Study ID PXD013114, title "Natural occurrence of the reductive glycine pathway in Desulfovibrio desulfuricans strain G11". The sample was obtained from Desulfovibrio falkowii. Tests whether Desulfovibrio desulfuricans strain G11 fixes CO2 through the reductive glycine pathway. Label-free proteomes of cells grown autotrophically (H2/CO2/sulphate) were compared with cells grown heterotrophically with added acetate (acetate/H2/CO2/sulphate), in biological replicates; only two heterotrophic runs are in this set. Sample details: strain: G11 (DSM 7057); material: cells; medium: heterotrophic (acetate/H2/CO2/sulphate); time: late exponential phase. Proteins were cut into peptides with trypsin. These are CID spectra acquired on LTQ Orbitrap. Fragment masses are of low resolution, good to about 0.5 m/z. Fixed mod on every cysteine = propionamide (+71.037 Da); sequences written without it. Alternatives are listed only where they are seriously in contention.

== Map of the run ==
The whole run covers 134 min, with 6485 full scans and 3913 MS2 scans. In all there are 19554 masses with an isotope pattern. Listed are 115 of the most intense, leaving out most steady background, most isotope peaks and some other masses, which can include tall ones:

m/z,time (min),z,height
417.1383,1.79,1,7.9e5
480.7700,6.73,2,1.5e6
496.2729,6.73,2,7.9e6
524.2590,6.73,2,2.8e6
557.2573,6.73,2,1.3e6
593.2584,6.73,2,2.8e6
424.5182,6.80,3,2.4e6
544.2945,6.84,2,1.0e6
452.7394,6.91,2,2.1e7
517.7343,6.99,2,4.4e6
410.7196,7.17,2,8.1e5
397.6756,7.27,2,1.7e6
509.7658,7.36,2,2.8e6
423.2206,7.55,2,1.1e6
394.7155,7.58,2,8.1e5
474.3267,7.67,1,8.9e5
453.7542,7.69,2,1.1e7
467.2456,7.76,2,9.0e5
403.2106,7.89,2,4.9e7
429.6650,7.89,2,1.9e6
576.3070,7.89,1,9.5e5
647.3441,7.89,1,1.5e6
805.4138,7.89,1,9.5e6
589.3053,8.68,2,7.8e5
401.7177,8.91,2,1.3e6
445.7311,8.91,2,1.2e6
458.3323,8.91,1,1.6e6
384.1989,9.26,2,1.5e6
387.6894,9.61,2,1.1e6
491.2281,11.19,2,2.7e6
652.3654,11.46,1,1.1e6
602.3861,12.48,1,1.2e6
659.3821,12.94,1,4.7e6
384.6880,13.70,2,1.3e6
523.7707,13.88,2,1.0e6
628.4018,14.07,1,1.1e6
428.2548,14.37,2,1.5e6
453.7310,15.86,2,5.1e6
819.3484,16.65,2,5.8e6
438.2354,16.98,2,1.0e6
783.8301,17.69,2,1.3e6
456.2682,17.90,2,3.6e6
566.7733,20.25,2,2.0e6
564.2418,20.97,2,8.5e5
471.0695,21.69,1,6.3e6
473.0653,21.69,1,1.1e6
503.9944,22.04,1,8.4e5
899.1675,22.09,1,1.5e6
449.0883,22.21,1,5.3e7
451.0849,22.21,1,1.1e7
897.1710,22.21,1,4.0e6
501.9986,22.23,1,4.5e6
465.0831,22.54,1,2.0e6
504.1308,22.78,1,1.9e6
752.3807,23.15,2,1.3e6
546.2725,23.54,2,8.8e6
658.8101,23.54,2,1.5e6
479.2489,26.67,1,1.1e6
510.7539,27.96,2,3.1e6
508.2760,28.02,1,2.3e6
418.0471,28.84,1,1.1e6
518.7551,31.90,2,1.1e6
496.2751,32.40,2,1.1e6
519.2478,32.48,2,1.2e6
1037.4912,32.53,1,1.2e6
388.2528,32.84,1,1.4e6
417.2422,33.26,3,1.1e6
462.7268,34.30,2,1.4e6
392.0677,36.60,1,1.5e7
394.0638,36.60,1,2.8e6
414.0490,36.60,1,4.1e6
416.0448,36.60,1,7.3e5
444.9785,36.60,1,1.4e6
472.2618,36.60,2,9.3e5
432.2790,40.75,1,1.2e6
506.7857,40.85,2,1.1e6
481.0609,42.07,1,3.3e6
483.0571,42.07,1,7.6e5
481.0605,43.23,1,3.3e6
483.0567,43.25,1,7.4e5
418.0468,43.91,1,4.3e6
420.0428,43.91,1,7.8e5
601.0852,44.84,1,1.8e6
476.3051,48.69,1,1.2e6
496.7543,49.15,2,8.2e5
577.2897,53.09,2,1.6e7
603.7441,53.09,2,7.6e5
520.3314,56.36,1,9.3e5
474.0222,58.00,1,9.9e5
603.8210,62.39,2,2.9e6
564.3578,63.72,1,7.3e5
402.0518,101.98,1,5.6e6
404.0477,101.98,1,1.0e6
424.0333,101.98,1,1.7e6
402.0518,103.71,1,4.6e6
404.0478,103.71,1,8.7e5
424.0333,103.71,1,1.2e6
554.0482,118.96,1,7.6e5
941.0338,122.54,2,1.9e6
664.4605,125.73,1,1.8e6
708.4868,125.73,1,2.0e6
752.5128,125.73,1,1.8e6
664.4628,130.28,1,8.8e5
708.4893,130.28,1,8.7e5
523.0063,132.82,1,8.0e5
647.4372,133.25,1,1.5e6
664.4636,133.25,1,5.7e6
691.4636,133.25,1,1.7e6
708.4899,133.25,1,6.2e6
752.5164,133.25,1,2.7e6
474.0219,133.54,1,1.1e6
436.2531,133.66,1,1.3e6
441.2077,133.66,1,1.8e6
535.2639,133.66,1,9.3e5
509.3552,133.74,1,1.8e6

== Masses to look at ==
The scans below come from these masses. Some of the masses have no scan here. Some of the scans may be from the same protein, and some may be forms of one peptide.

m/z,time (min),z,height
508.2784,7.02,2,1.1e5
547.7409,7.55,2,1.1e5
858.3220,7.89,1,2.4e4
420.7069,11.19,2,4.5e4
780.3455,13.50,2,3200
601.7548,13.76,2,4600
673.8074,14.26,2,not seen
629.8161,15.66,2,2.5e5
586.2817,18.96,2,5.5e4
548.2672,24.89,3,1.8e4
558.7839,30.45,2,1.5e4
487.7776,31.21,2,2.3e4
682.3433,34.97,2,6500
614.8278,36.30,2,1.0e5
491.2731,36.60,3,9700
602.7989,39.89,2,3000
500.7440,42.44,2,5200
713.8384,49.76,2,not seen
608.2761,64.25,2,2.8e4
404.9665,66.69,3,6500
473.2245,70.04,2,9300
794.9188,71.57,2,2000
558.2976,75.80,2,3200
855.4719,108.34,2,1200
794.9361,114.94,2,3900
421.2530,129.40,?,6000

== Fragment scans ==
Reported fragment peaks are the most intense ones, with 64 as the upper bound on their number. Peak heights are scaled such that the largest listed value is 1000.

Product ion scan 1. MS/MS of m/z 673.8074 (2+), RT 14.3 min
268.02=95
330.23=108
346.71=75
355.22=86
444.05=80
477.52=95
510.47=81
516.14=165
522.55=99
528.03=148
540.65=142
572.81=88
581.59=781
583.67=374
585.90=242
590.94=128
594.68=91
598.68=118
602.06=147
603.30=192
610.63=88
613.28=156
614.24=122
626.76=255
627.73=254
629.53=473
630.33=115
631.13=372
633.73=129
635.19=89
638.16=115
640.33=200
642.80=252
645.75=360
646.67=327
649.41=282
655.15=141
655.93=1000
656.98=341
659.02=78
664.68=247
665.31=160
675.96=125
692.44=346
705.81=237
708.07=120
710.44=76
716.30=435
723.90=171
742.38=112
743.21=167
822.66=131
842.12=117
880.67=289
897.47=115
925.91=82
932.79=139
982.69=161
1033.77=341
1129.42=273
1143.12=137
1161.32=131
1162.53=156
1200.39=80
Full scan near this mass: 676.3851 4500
Putative peptide: ALESDDPNSAEAK
P(correct): 99%
Peaks accounted for: {"b(5)": 516.14, "y(11)^2": 581.59, "b(6)-18": 613.28, "b(6)": 631.13, "precursor-18^2": 664.68, "b(7)-18": 710.44, "y(7)": 716.30, "b(11)": 1129.42, "y(11)": 1162.53, "b(12)": 1200.39}

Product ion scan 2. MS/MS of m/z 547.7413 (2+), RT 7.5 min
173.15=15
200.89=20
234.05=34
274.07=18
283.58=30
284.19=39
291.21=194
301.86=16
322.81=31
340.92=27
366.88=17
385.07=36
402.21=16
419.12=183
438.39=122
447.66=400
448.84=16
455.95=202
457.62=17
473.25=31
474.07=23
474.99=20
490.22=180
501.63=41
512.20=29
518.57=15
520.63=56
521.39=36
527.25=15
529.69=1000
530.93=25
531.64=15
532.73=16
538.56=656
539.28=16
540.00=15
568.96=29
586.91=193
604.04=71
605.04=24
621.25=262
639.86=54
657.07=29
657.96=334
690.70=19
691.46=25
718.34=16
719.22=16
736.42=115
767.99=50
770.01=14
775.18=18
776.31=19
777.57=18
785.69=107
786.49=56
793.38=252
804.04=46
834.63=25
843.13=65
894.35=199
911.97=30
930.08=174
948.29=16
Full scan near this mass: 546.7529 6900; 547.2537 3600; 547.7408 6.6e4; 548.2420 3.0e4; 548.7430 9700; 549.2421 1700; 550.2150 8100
Putative peptide: EATGDMAQGSK
P(correct): 99%
Peaks accounted for: {"b(2)": 200.89, "y(2)": 234.05, "b(3)-18": 284.19, "y(3)": 291.21, "y(4)": 419.12, "y(9)^2": 447.66, "b(5)-18": 455.95, "y(5)-17": 473.25, "y(5)": 490.22, "precursor-18^2": 538.56, "y(6)": 621.25, "y(7)": 736.42, "y(8)": 793.38, "y(9)": 894.35}

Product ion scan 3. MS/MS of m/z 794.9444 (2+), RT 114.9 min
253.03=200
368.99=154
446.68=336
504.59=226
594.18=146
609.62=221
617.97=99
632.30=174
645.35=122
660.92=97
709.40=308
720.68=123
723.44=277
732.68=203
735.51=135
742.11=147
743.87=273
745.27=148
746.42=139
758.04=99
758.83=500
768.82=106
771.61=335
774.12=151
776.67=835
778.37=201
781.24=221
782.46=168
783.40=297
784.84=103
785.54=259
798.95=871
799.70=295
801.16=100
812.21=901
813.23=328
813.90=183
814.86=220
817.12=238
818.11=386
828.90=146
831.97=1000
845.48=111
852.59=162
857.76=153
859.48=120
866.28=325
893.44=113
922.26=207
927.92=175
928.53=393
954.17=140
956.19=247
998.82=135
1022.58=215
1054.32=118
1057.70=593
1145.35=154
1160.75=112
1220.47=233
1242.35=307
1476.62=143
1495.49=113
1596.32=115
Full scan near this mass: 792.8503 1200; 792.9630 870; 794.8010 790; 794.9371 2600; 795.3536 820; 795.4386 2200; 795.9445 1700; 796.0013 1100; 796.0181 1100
Putative peptide: LAIAYEPVWAIGTGK
P(correct): 85%
Peaks accounted for: {"y(7)": 732.68, "b(8)": 857.76, "y(9)": 928.53, "y(10)": 1057.70}

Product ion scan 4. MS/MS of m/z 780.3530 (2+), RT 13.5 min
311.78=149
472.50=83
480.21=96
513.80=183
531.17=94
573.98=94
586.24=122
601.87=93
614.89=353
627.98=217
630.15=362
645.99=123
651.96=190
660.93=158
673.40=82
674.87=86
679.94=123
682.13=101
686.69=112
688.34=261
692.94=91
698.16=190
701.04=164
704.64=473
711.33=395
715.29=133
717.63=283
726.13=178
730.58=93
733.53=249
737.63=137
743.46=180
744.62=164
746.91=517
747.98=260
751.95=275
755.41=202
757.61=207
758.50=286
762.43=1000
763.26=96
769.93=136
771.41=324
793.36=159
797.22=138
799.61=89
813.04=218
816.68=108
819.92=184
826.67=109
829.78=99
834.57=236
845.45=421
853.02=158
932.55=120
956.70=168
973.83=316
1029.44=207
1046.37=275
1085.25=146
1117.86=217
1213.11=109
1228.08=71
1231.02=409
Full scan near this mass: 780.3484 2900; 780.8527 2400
Putative peptide: LAEAENSDGSGAEGPR
P(correct): 99%
Peaks accounted for: {"y(6)": 586.24, "b(6)": 627.98, "y(7)": 673.40, "y(14)^2": 688.34, "b(7)-17": 698.16, "b(7)": 715.29, "precursor-18^2": 771.41, "y(9)": 845.45, "y(11)": 1046.37, "b(12)-17": 1085.25, "y(13)-18": 1228.08}

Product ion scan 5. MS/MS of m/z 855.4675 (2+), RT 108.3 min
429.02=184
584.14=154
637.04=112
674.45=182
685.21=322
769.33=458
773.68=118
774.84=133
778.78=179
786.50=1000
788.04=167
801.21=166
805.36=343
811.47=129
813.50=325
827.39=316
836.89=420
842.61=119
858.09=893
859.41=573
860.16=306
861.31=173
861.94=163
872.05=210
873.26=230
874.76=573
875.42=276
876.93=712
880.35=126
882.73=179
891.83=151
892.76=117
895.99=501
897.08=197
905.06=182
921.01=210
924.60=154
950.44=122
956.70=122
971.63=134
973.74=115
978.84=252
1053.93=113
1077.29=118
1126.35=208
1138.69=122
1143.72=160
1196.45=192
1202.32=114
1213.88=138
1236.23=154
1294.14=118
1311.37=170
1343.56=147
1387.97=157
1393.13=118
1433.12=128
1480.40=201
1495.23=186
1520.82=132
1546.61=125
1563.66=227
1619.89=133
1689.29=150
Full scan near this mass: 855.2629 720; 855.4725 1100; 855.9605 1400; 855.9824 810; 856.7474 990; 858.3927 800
Putative peptide: TALIGGAQLVTGNGYFK
P(correct): 90%
Peaks accounted for: {"b(7)": 584.14, "y(6)": 685.21, "y(15)^2": 769.33, "y(7)": 786.50, "y(16)^2": 805.36, "b(10)": 924.60, "y(10)": 1126.35, "b(13)": 1196.45, "y(13)": 1311.37, "b(16)-17": 1546.61, "b(16)": 1563.66}

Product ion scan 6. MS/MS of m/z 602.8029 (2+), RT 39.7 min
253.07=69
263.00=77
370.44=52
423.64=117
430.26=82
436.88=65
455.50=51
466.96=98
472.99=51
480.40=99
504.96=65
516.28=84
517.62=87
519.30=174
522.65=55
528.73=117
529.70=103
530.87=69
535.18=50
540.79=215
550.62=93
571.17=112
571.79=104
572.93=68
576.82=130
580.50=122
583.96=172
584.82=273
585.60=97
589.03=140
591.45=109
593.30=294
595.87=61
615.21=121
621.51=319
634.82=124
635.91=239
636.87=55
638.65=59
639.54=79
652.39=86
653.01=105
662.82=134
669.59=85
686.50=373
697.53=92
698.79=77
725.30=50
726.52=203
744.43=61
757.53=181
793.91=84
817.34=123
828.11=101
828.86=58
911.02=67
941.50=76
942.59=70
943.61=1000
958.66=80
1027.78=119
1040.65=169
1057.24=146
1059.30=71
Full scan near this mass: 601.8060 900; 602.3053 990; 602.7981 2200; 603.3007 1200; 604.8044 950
Putative peptide: SCDAAAVNAALK
P(correct): 99%
Peaks accounted for: {"b(4)-18": 430.26, "y(5)": 516.28, "b(5)": 519.30, "y(7)": 686.50, "y(8)": 757.53, "y(10)": 943.61}

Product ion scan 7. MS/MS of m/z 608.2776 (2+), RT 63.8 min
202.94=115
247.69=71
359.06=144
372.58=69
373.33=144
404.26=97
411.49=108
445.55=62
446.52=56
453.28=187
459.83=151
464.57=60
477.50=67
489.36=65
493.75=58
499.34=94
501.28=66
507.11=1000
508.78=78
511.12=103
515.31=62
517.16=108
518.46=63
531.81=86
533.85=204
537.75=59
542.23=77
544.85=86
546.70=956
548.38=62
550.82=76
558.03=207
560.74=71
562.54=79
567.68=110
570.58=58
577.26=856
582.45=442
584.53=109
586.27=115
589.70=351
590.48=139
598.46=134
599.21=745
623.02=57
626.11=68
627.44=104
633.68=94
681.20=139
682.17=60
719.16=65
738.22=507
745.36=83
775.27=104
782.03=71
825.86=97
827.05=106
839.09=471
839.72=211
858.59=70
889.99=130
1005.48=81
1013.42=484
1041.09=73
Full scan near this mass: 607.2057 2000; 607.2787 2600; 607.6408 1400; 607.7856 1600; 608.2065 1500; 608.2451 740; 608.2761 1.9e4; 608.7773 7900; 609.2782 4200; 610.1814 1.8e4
Putative peptide: TTCTGVEMFR
P(correct): 99%
Peaks accounted for: {"b(2)": 202.94, "b(3)-18": 359.06, "y(3)": 453.28, "y(8)^2": 507.11, "b(5)-18": 517.16, "y(9)^2": 558.03, "y(4)": 582.45, "precursor-18^2": 599.21, "y(5)": 681.20, "y(5) iso1": 682.17, "y(6)": 738.22, "b(7)-18": 745.36, "y(7)": 839.09, "y(8)": 1013.42}

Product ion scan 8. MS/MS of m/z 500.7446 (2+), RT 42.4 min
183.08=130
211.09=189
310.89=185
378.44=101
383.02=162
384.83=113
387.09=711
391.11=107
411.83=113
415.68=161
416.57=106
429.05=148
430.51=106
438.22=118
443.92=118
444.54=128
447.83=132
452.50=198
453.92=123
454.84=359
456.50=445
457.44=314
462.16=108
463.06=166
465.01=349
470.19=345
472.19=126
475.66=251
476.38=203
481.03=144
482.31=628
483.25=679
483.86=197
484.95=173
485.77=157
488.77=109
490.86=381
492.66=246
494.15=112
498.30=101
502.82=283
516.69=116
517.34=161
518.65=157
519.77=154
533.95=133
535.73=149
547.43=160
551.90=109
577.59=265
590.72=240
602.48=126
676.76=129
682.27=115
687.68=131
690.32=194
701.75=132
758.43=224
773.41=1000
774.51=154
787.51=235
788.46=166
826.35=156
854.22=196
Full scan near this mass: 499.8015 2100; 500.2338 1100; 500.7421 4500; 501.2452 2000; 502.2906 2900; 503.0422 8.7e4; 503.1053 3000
Putative peptide: none found

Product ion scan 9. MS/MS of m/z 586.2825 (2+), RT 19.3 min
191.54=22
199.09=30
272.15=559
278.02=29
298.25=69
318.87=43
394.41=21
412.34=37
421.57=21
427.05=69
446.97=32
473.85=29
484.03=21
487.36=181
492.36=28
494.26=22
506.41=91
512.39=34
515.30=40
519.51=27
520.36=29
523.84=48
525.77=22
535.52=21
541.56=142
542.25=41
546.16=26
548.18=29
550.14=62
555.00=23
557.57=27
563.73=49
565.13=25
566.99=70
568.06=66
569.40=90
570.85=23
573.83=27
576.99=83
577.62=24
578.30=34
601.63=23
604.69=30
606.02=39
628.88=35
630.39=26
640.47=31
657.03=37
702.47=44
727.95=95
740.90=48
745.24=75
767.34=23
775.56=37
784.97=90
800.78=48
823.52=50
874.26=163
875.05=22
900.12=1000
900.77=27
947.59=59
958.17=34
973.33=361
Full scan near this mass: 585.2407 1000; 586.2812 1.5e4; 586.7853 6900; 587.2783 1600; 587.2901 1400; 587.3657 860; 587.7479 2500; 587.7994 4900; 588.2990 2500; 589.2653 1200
Putative peptide: VVVEDDAGDPR
P(correct): 99%
Peaks accounted for: {"b(2)": 199.09, "y(2)": 272.15, "b(3)": 298.25, "y(9)^2": 487.36, "y(5)": 515.30, "b(5)": 542.25, "precursor-18^2": 576.99, "y(7)": 745.24, "b(8)-18": 767.34, "y(8)": 874.26, "b(9)": 900.12, "y(9)": 973.33}

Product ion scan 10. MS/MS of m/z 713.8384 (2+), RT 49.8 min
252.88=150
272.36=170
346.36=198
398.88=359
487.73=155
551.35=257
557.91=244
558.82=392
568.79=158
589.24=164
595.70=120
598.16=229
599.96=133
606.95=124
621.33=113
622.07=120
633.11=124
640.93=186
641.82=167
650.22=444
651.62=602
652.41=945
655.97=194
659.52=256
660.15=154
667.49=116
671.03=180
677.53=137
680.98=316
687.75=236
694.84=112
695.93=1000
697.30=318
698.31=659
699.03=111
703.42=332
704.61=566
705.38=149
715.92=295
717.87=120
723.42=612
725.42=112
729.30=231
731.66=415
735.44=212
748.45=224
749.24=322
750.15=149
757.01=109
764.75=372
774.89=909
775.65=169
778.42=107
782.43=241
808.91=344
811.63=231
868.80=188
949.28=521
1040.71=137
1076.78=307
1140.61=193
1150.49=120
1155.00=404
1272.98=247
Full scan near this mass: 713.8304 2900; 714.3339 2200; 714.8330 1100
Putative peptide: TDMDQIAPPADPR
P(correct): 85%
Peaks accounted for: {"y(2)": 272.36, "y(6)": 652.41, "y(7)": 723.42, "b(10)": 1040.71}

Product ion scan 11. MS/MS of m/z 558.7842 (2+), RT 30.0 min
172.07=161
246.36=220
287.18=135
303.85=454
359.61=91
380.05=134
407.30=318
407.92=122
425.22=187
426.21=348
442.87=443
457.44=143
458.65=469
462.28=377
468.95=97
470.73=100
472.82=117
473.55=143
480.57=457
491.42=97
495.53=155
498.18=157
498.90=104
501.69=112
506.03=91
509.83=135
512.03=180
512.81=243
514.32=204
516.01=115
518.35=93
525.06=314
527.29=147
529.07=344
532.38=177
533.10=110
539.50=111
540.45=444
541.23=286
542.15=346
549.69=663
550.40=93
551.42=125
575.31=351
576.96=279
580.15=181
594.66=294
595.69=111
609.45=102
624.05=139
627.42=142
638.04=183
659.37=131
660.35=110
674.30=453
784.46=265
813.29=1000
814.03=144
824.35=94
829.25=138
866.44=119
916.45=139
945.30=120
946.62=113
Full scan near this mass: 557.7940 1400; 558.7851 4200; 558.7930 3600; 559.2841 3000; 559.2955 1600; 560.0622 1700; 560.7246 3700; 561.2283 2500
Putative peptide: NGDGVVLESAR
P(correct): 99%
Peaks accounted for: {"b(2)": 172.07, "b(3)": 287.18, "b(5)-18": 425.22, "y(4)": 462.28, "b(6)": 542.15, "precursor-18^2": 549.69, "y(5)": 575.31, "y(6)": 674.30, "b(8)": 784.46, "y(9)": 945.30}

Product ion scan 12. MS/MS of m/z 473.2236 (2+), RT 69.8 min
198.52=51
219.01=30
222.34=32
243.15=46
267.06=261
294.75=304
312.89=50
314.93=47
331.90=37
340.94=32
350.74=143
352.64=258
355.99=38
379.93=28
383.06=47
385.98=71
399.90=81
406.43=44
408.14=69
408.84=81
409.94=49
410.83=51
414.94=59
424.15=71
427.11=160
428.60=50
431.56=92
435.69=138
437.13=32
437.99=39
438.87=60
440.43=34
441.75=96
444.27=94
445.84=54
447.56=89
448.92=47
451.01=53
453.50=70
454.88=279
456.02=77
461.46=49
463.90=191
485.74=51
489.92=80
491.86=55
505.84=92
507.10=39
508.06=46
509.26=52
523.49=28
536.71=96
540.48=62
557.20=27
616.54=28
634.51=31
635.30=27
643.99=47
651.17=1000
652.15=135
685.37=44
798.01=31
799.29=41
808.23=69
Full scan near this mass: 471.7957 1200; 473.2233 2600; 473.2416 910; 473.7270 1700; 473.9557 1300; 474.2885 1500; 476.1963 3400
Putative peptide: FFDQFGGK
P(correct): 75%
Peaks accounted for: {"a(2)": 267.06, "b(2)": 294.75, "y(7)^2": 399.90, "y(4)": 408.14, "precursor-18^2": 463.90, "y(6)": 651.17, "y(6) iso1": 652.15, "b(7)": 799.29}

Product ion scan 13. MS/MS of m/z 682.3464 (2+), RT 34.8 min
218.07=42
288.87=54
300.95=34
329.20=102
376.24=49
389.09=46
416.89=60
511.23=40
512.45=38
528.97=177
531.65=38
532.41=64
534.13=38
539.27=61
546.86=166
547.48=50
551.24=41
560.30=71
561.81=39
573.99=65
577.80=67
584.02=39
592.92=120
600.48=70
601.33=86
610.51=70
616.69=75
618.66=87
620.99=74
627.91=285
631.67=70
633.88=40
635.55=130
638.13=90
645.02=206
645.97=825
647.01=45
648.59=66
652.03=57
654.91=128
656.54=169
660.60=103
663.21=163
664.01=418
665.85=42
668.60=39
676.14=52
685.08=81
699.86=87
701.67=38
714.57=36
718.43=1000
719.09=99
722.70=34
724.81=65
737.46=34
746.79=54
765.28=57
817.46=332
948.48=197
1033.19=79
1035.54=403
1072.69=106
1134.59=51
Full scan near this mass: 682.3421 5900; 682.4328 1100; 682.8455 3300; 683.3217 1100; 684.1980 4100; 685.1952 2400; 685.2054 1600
Putative peptide: SAAVSMVPSSTGAAK
P(correct): 99%
Peaks accounted for: {"y(2)": 218.07, "b(4)": 329.20, "y(8)": 718.43, "y(9)": 817.46, "y(10)": 948.48, "y(11)": 1035.54, "y(12)": 1134.59}

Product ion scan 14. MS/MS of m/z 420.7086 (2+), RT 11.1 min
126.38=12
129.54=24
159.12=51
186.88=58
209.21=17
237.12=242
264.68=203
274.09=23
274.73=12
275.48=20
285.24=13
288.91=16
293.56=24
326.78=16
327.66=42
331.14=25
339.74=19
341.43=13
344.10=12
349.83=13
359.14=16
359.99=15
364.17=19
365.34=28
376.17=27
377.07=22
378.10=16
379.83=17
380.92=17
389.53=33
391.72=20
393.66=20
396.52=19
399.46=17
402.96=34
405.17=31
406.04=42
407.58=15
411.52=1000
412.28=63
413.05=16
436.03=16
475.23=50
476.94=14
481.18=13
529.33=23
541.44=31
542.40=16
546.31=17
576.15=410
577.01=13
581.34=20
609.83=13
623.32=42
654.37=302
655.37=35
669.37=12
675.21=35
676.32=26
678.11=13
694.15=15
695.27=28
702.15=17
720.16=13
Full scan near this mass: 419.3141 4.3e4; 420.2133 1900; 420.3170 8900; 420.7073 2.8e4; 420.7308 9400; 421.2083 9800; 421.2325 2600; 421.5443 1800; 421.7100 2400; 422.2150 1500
Putative peptide: TYTVNDK
P(correct): 25%
Peaks accounted for: {"a(2)": 237.12, "b(2)": 264.68, "y(3)": 376.17, "precursor-18^2": 411.52, "y(4)": 475.23, "y(5)": 576.15, "y(5) iso1": 577.01}

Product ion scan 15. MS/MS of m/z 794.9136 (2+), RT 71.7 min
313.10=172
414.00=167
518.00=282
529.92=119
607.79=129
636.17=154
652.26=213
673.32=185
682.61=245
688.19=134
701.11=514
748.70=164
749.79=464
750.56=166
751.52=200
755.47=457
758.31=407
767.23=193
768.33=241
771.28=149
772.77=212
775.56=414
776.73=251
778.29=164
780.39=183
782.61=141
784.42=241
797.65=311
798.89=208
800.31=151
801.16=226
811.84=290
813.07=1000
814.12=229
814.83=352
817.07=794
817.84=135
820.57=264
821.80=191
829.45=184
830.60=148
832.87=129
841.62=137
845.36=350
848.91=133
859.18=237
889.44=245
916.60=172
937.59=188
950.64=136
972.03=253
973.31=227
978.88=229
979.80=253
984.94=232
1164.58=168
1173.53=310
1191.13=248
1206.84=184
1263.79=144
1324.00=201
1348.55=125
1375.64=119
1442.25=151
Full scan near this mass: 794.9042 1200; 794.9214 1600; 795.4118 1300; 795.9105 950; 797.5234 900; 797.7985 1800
Putative peptide: NVSDVTGVSQDNLLK
P(correct): 98%
Peaks accounted for: {"b(7)": 673.32, "y(13)^2": 688.19, "y(7)-17": 800.31, "y(7)": 817.07, "b(9)": 859.18, "y(9)": 973.31, "y(11)": 1173.53, "y(13)": 1375.64}

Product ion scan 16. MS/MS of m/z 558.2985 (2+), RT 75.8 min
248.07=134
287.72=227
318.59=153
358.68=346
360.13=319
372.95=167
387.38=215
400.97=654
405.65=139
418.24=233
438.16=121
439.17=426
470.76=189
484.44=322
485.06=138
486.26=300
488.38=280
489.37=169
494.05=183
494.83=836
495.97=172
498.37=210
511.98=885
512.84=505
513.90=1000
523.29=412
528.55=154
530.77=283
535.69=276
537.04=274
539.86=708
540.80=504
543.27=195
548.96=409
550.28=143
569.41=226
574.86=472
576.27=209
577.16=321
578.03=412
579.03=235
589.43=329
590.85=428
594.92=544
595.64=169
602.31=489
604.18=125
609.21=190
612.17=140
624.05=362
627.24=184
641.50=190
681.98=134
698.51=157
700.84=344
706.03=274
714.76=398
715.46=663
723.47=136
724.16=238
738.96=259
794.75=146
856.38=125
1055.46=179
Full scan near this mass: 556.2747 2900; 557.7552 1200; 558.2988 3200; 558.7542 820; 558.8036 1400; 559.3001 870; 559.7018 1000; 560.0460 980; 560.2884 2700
Putative peptide: DGDIILAVDGK
P(correct): 95%
Peaks accounted for: {"a(4)": 372.95, "b(4)": 400.97, "y(4)": 418.24, "precursor-18^2": 548.96, "y(6)": 602.31, "b(6)-18": 609.21, "b(6)": 627.24, "y(7)": 715.46}

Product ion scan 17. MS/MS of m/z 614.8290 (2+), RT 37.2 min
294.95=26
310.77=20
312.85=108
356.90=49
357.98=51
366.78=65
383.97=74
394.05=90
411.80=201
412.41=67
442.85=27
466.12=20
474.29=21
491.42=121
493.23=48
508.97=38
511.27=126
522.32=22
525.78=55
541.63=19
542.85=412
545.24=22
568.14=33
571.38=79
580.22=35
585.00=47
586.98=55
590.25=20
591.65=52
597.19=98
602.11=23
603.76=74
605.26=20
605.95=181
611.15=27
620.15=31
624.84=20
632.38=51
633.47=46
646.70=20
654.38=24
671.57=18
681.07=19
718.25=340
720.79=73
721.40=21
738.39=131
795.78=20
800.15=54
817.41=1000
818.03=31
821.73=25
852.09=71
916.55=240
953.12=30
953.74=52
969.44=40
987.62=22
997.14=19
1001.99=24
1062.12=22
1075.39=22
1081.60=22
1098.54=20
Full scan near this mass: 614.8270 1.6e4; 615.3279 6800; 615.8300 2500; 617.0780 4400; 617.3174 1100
Putative peptide: SGPAVVNINTEK
P(correct): 99%
Peaks accounted for: {"b(4)": 312.85, "b(5)-18": 394.05, "y(4)-17": 474.29, "y(4)": 491.42, "b(6)-18": 493.23, "b(6)": 511.27, "y(10)^2": 542.85, "a(7)": 597.19, "precursor-18^2": 605.95, "y(6)": 718.25, "b(8)-17": 721.40, "b(8)": 738.39, "y(7)": 817.41, "y(8)": 916.55, "y(9)-18": 969.44, "y(9)": 987.62}

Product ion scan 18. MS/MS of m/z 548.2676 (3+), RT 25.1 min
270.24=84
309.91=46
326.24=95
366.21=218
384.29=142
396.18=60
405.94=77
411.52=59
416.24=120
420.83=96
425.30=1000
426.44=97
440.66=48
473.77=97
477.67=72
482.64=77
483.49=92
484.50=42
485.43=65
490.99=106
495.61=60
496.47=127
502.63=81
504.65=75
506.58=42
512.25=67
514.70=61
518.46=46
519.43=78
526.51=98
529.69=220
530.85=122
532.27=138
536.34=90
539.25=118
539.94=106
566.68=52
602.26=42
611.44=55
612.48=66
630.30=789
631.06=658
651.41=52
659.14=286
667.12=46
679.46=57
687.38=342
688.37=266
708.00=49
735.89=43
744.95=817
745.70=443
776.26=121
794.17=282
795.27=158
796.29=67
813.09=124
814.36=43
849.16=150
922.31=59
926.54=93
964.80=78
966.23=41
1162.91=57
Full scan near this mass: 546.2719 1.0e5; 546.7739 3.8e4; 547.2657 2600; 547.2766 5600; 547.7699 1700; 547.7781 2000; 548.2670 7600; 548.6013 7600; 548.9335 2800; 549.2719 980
Putative peptide: GPDGGPVVDPTHQNPR
P(correct): 99%
Peaks accounted for: {"y(5)^2": 326.24, "y(7)^2": 425.30, "y(8)-18^2": 473.77, "y(8)^2": 482.64, "b(11)^2": 496.47, "y(9)^2": 532.27, "y(11)^2": 630.30, "y(12)^2": 659.14, "y(13)^2": 687.38, "y(14)^2": 744.95, "b(9)-18": 776.26, "b(9)": 794.17, "b(9) iso1": 795.27, "y(7)": 849.16}

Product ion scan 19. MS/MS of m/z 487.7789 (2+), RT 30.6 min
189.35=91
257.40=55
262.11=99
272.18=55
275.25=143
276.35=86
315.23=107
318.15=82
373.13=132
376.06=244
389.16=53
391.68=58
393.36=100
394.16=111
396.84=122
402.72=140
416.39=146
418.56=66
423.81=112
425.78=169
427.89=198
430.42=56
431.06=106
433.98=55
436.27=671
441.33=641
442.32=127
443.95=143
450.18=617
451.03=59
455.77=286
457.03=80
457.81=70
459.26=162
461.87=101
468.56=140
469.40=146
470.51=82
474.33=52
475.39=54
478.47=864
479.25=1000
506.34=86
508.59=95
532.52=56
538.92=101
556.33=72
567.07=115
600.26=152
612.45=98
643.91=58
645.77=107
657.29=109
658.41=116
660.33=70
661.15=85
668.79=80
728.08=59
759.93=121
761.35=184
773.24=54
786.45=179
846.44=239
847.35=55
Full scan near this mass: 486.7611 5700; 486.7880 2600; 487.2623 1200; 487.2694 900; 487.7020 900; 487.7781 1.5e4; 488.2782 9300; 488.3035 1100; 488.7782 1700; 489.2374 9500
Putative peptide: KADKLTEIG
P(correct): 80%
Peaks accounted for: {"b(3)": 315.23, "y(3)": 318.15, "y(8)^2": 423.81, "b(8)^2": 450.18, "precursor-18^2": 479.25, "b(5)": 556.33, "b(6)": 657.29, "y(6)": 660.33, "b(7)": 786.45, "y(8)": 846.44, "y(8) iso1": 847.35}

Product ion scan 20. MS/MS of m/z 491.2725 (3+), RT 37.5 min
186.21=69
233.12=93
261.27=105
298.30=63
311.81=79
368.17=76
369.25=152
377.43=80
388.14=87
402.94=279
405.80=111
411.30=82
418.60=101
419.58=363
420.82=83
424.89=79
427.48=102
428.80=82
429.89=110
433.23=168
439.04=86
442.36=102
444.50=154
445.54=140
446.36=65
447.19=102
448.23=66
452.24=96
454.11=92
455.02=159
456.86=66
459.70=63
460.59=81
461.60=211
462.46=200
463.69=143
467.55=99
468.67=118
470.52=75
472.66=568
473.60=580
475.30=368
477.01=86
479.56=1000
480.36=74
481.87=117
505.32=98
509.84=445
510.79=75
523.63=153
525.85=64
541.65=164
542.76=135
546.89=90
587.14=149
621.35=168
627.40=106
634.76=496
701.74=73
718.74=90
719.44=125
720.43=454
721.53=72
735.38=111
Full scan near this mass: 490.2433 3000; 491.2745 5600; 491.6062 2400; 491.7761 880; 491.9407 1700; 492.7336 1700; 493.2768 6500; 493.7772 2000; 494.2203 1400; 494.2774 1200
Putative peptide: ANLKPVNTSEALSK
P(correct): 95%
Peaks accounted for: {"b(2)": 186.21, "y(7)^2": 368.17, "b(7)^2": 369.25, "b(8)^2": 419.58, "y(7)": 735.38}

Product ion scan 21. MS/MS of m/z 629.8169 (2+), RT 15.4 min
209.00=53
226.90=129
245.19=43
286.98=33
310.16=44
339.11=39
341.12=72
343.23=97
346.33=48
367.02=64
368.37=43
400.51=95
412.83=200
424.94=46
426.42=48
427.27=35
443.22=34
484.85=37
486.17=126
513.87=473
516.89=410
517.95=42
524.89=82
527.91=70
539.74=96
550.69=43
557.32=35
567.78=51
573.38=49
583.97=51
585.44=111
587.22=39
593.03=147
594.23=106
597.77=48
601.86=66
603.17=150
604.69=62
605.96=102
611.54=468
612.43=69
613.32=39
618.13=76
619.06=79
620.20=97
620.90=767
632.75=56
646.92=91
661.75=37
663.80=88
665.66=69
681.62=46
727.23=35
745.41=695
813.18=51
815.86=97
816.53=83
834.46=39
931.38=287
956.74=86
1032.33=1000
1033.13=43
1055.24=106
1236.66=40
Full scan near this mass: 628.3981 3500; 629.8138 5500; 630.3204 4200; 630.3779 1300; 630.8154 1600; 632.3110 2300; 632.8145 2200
Putative peptide: IITDAPSDNQGK
P(correct): 99%
Peaks accounted for: {"b(2)-18": 209.00, "b(2)": 226.90, "b(3)-18": 310.16, "b(4)": 443.22, "a(5)": 486.17, "b(5)": 513.87, "y(10)^2": 516.89, "y(11)^2": 573.38, "b(6)": 611.54, "b(6) iso1": 612.43, "precursor-18^2": 620.90, "y(7)-18": 727.23, "y(7)": 745.41, "b(8)": 813.18, "y(8)": 816.53, "y(9)": 931.38, "y(10)": 1032.33, "b(10)": 1055.24}

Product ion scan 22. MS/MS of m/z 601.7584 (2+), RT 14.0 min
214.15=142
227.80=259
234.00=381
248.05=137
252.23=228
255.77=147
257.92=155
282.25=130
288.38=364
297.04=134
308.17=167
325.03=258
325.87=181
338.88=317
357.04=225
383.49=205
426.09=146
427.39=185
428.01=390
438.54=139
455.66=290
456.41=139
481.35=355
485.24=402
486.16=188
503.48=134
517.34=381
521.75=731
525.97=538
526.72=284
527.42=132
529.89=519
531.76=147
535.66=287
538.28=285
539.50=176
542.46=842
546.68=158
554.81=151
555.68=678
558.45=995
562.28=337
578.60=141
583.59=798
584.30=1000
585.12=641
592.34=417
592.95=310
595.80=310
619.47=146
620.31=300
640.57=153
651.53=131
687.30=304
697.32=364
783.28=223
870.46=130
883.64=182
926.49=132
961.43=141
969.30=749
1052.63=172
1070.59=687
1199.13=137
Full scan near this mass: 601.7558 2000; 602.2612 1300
Putative peptide: GPQHYDGDVTN
P(correct): 55%
Peaks accounted for: {"y(2)": 234.00, "b(9)^2": 485.24, "precursor-18^2": 592.95, "y(6)": 620.31, "y(7)": 783.28, "b(8)": 870.46, "b(9)": 969.30, "b(10)-18": 1052.63, "b(10)": 1070.59}

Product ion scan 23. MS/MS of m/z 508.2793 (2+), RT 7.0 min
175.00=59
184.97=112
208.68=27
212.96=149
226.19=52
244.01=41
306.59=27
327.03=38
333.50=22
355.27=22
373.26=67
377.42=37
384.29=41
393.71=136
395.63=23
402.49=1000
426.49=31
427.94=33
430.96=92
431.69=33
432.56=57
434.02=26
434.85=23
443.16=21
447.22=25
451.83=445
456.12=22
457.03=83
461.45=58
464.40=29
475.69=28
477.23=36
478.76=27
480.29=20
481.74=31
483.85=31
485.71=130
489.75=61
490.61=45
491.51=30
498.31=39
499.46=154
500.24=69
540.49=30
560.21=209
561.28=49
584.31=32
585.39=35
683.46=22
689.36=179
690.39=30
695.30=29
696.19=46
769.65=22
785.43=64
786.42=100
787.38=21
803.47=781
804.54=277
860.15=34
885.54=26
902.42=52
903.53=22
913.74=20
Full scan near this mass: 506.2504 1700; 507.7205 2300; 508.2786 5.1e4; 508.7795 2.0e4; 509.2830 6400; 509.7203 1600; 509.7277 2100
Putative peptide: IVNEEGAKR
P(correct): 95%
Peaks accounted for: {"y(1)": 175.00, "a(2)": 184.97, "b(2)": 212.96, "b(3)": 327.03, "y(7)^2": 402.49, "y(4)": 430.96, "y(8)^2": 451.83, "b(4)": 456.12, "precursor-18^2": 499.46, "y(5)": 560.21, "y(5) iso1": 561.28, "y(6)": 689.36, "y(6) iso1": 690.39, "b(7)-18": 695.30, "b(7)-17": 696.19, "y(7)-17": 786.42, "y(7)-17 iso1": 787.38, "y(7)": 803.47, "y(7) iso1": 804.54, "y(8)": 902.42, "y(8) iso1": 903.53}

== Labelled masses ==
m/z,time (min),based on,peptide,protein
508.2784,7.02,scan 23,IVNEEGAKR,Probable periplasmic serine endoprotease DegP-like (A0ABQ0E7R8)
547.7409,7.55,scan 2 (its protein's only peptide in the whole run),EATGDMAQGSK,4-hydroxy-tetrahydrodipicolinate synthase (A0ABQ0E509) (rests on one peptide)
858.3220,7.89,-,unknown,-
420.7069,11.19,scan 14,TYTVNDK (only a guess),"Branched-chain amino acid ABC transporter substrate-binding protein (A0ABQ0EA89), if the peptide is right"
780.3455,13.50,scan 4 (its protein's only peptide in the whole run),LAEAENSDGSGAEGPR,clpB (rests on one peptide)
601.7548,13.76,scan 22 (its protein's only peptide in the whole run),GPQHYDGDVTN (uncertain),"Uncharacterized protein (A0ABQ0E598), if the peptide is right (rests on one peptide)"
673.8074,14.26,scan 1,ALESDDPNSAEAK,tuf
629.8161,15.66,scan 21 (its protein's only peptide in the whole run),IITDAPSDNQGK,OsmC family protein (A0ABQ0E5W6) (rests on one peptide)
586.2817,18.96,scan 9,VVVEDDAGDPR,Branched-chain amino acid ABC transporter substrate-binding protein (A0ABQ0EA89)
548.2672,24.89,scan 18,GPDGGPVVDPTHQNPR,fdnG
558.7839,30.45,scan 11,NGDGVVLESAR,fdnG
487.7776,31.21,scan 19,KADKLTEIG (uncertain),"fdnG, if the peptide is right"
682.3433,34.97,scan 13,SAAVSMVPSSTGAAK,Glyceraldehyde-3-phosphate dehydrogenase (A0ABQ0EBS4)
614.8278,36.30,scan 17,SGPAVVNINTEK,Probable periplasmic serine endoprotease DegP-like (A0ABQ0E7R8)
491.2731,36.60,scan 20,ANLKPVNTSEALSK,Probable periplasmic serine endoprotease DegP-like (A0ABQ0E7R8)
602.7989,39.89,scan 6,SCDAAAVNAALK,Glyceraldehyde-3-phosphate dehydrogenase (A0ABQ0EBS4)
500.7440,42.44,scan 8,unknown,-
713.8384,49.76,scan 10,TDMDQIAPPADPR,fdnG
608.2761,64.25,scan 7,TTCTGVEMFR,tuf
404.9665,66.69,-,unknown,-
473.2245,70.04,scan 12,FFDQFGGK (uncertain),"Probable periplasmic serine endoprotease DegP-like (A0ABQ0E7R8), if the peptide is right"
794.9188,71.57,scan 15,NVSDVTGVSQDNLLK,fdnG
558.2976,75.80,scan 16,DGDIILAVDGK,Probable periplasmic serine endoprotease DegP-like (A0ABQ0E7R8)
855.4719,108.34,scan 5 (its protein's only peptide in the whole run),TALIGGAQLVTGNGYFK,DUF4440 domain-containing protein (A0ABQ0EB93) (rests on one peptide)
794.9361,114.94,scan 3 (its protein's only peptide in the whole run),LAIAYEPVWAIGTGK,tpiA (rests on one peptide)
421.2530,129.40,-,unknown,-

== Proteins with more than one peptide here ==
- Scans 1 and 7: 2 peptides of Elongation factor Tu (tuf, A0ABQ0E6E8). These scans cover residues 178-190 and 257-266 of its 397 residues.
- Scans 6 and 13: 2 peptides of Glyceraldehyde-3-phosphate dehydrogenase (gap_2, A0ABQ0EBS4). These scans cover residues 199-213 and 250-261 of its 334 residues.
- Scans 10, 11, 15 and 18: 4 peptides of Formate dehydrogenase-N subunit alpha (fdnG, A0ABQ0EAL2). These scans cover residues 335-350, 367-381, 864-876 and 925-935 of its 1012 residues. Scan 19 may belong here too.
- Scans 16, 17, 20 and 23: 4 peptides of Probable periplasmic serine endoprotease DegP-like (Defa_11790, A0ABQ0E7R8). These scans cover residues 37-48, 311-321 and 431-453 of its 475 residues. Scan 12 may belong here too.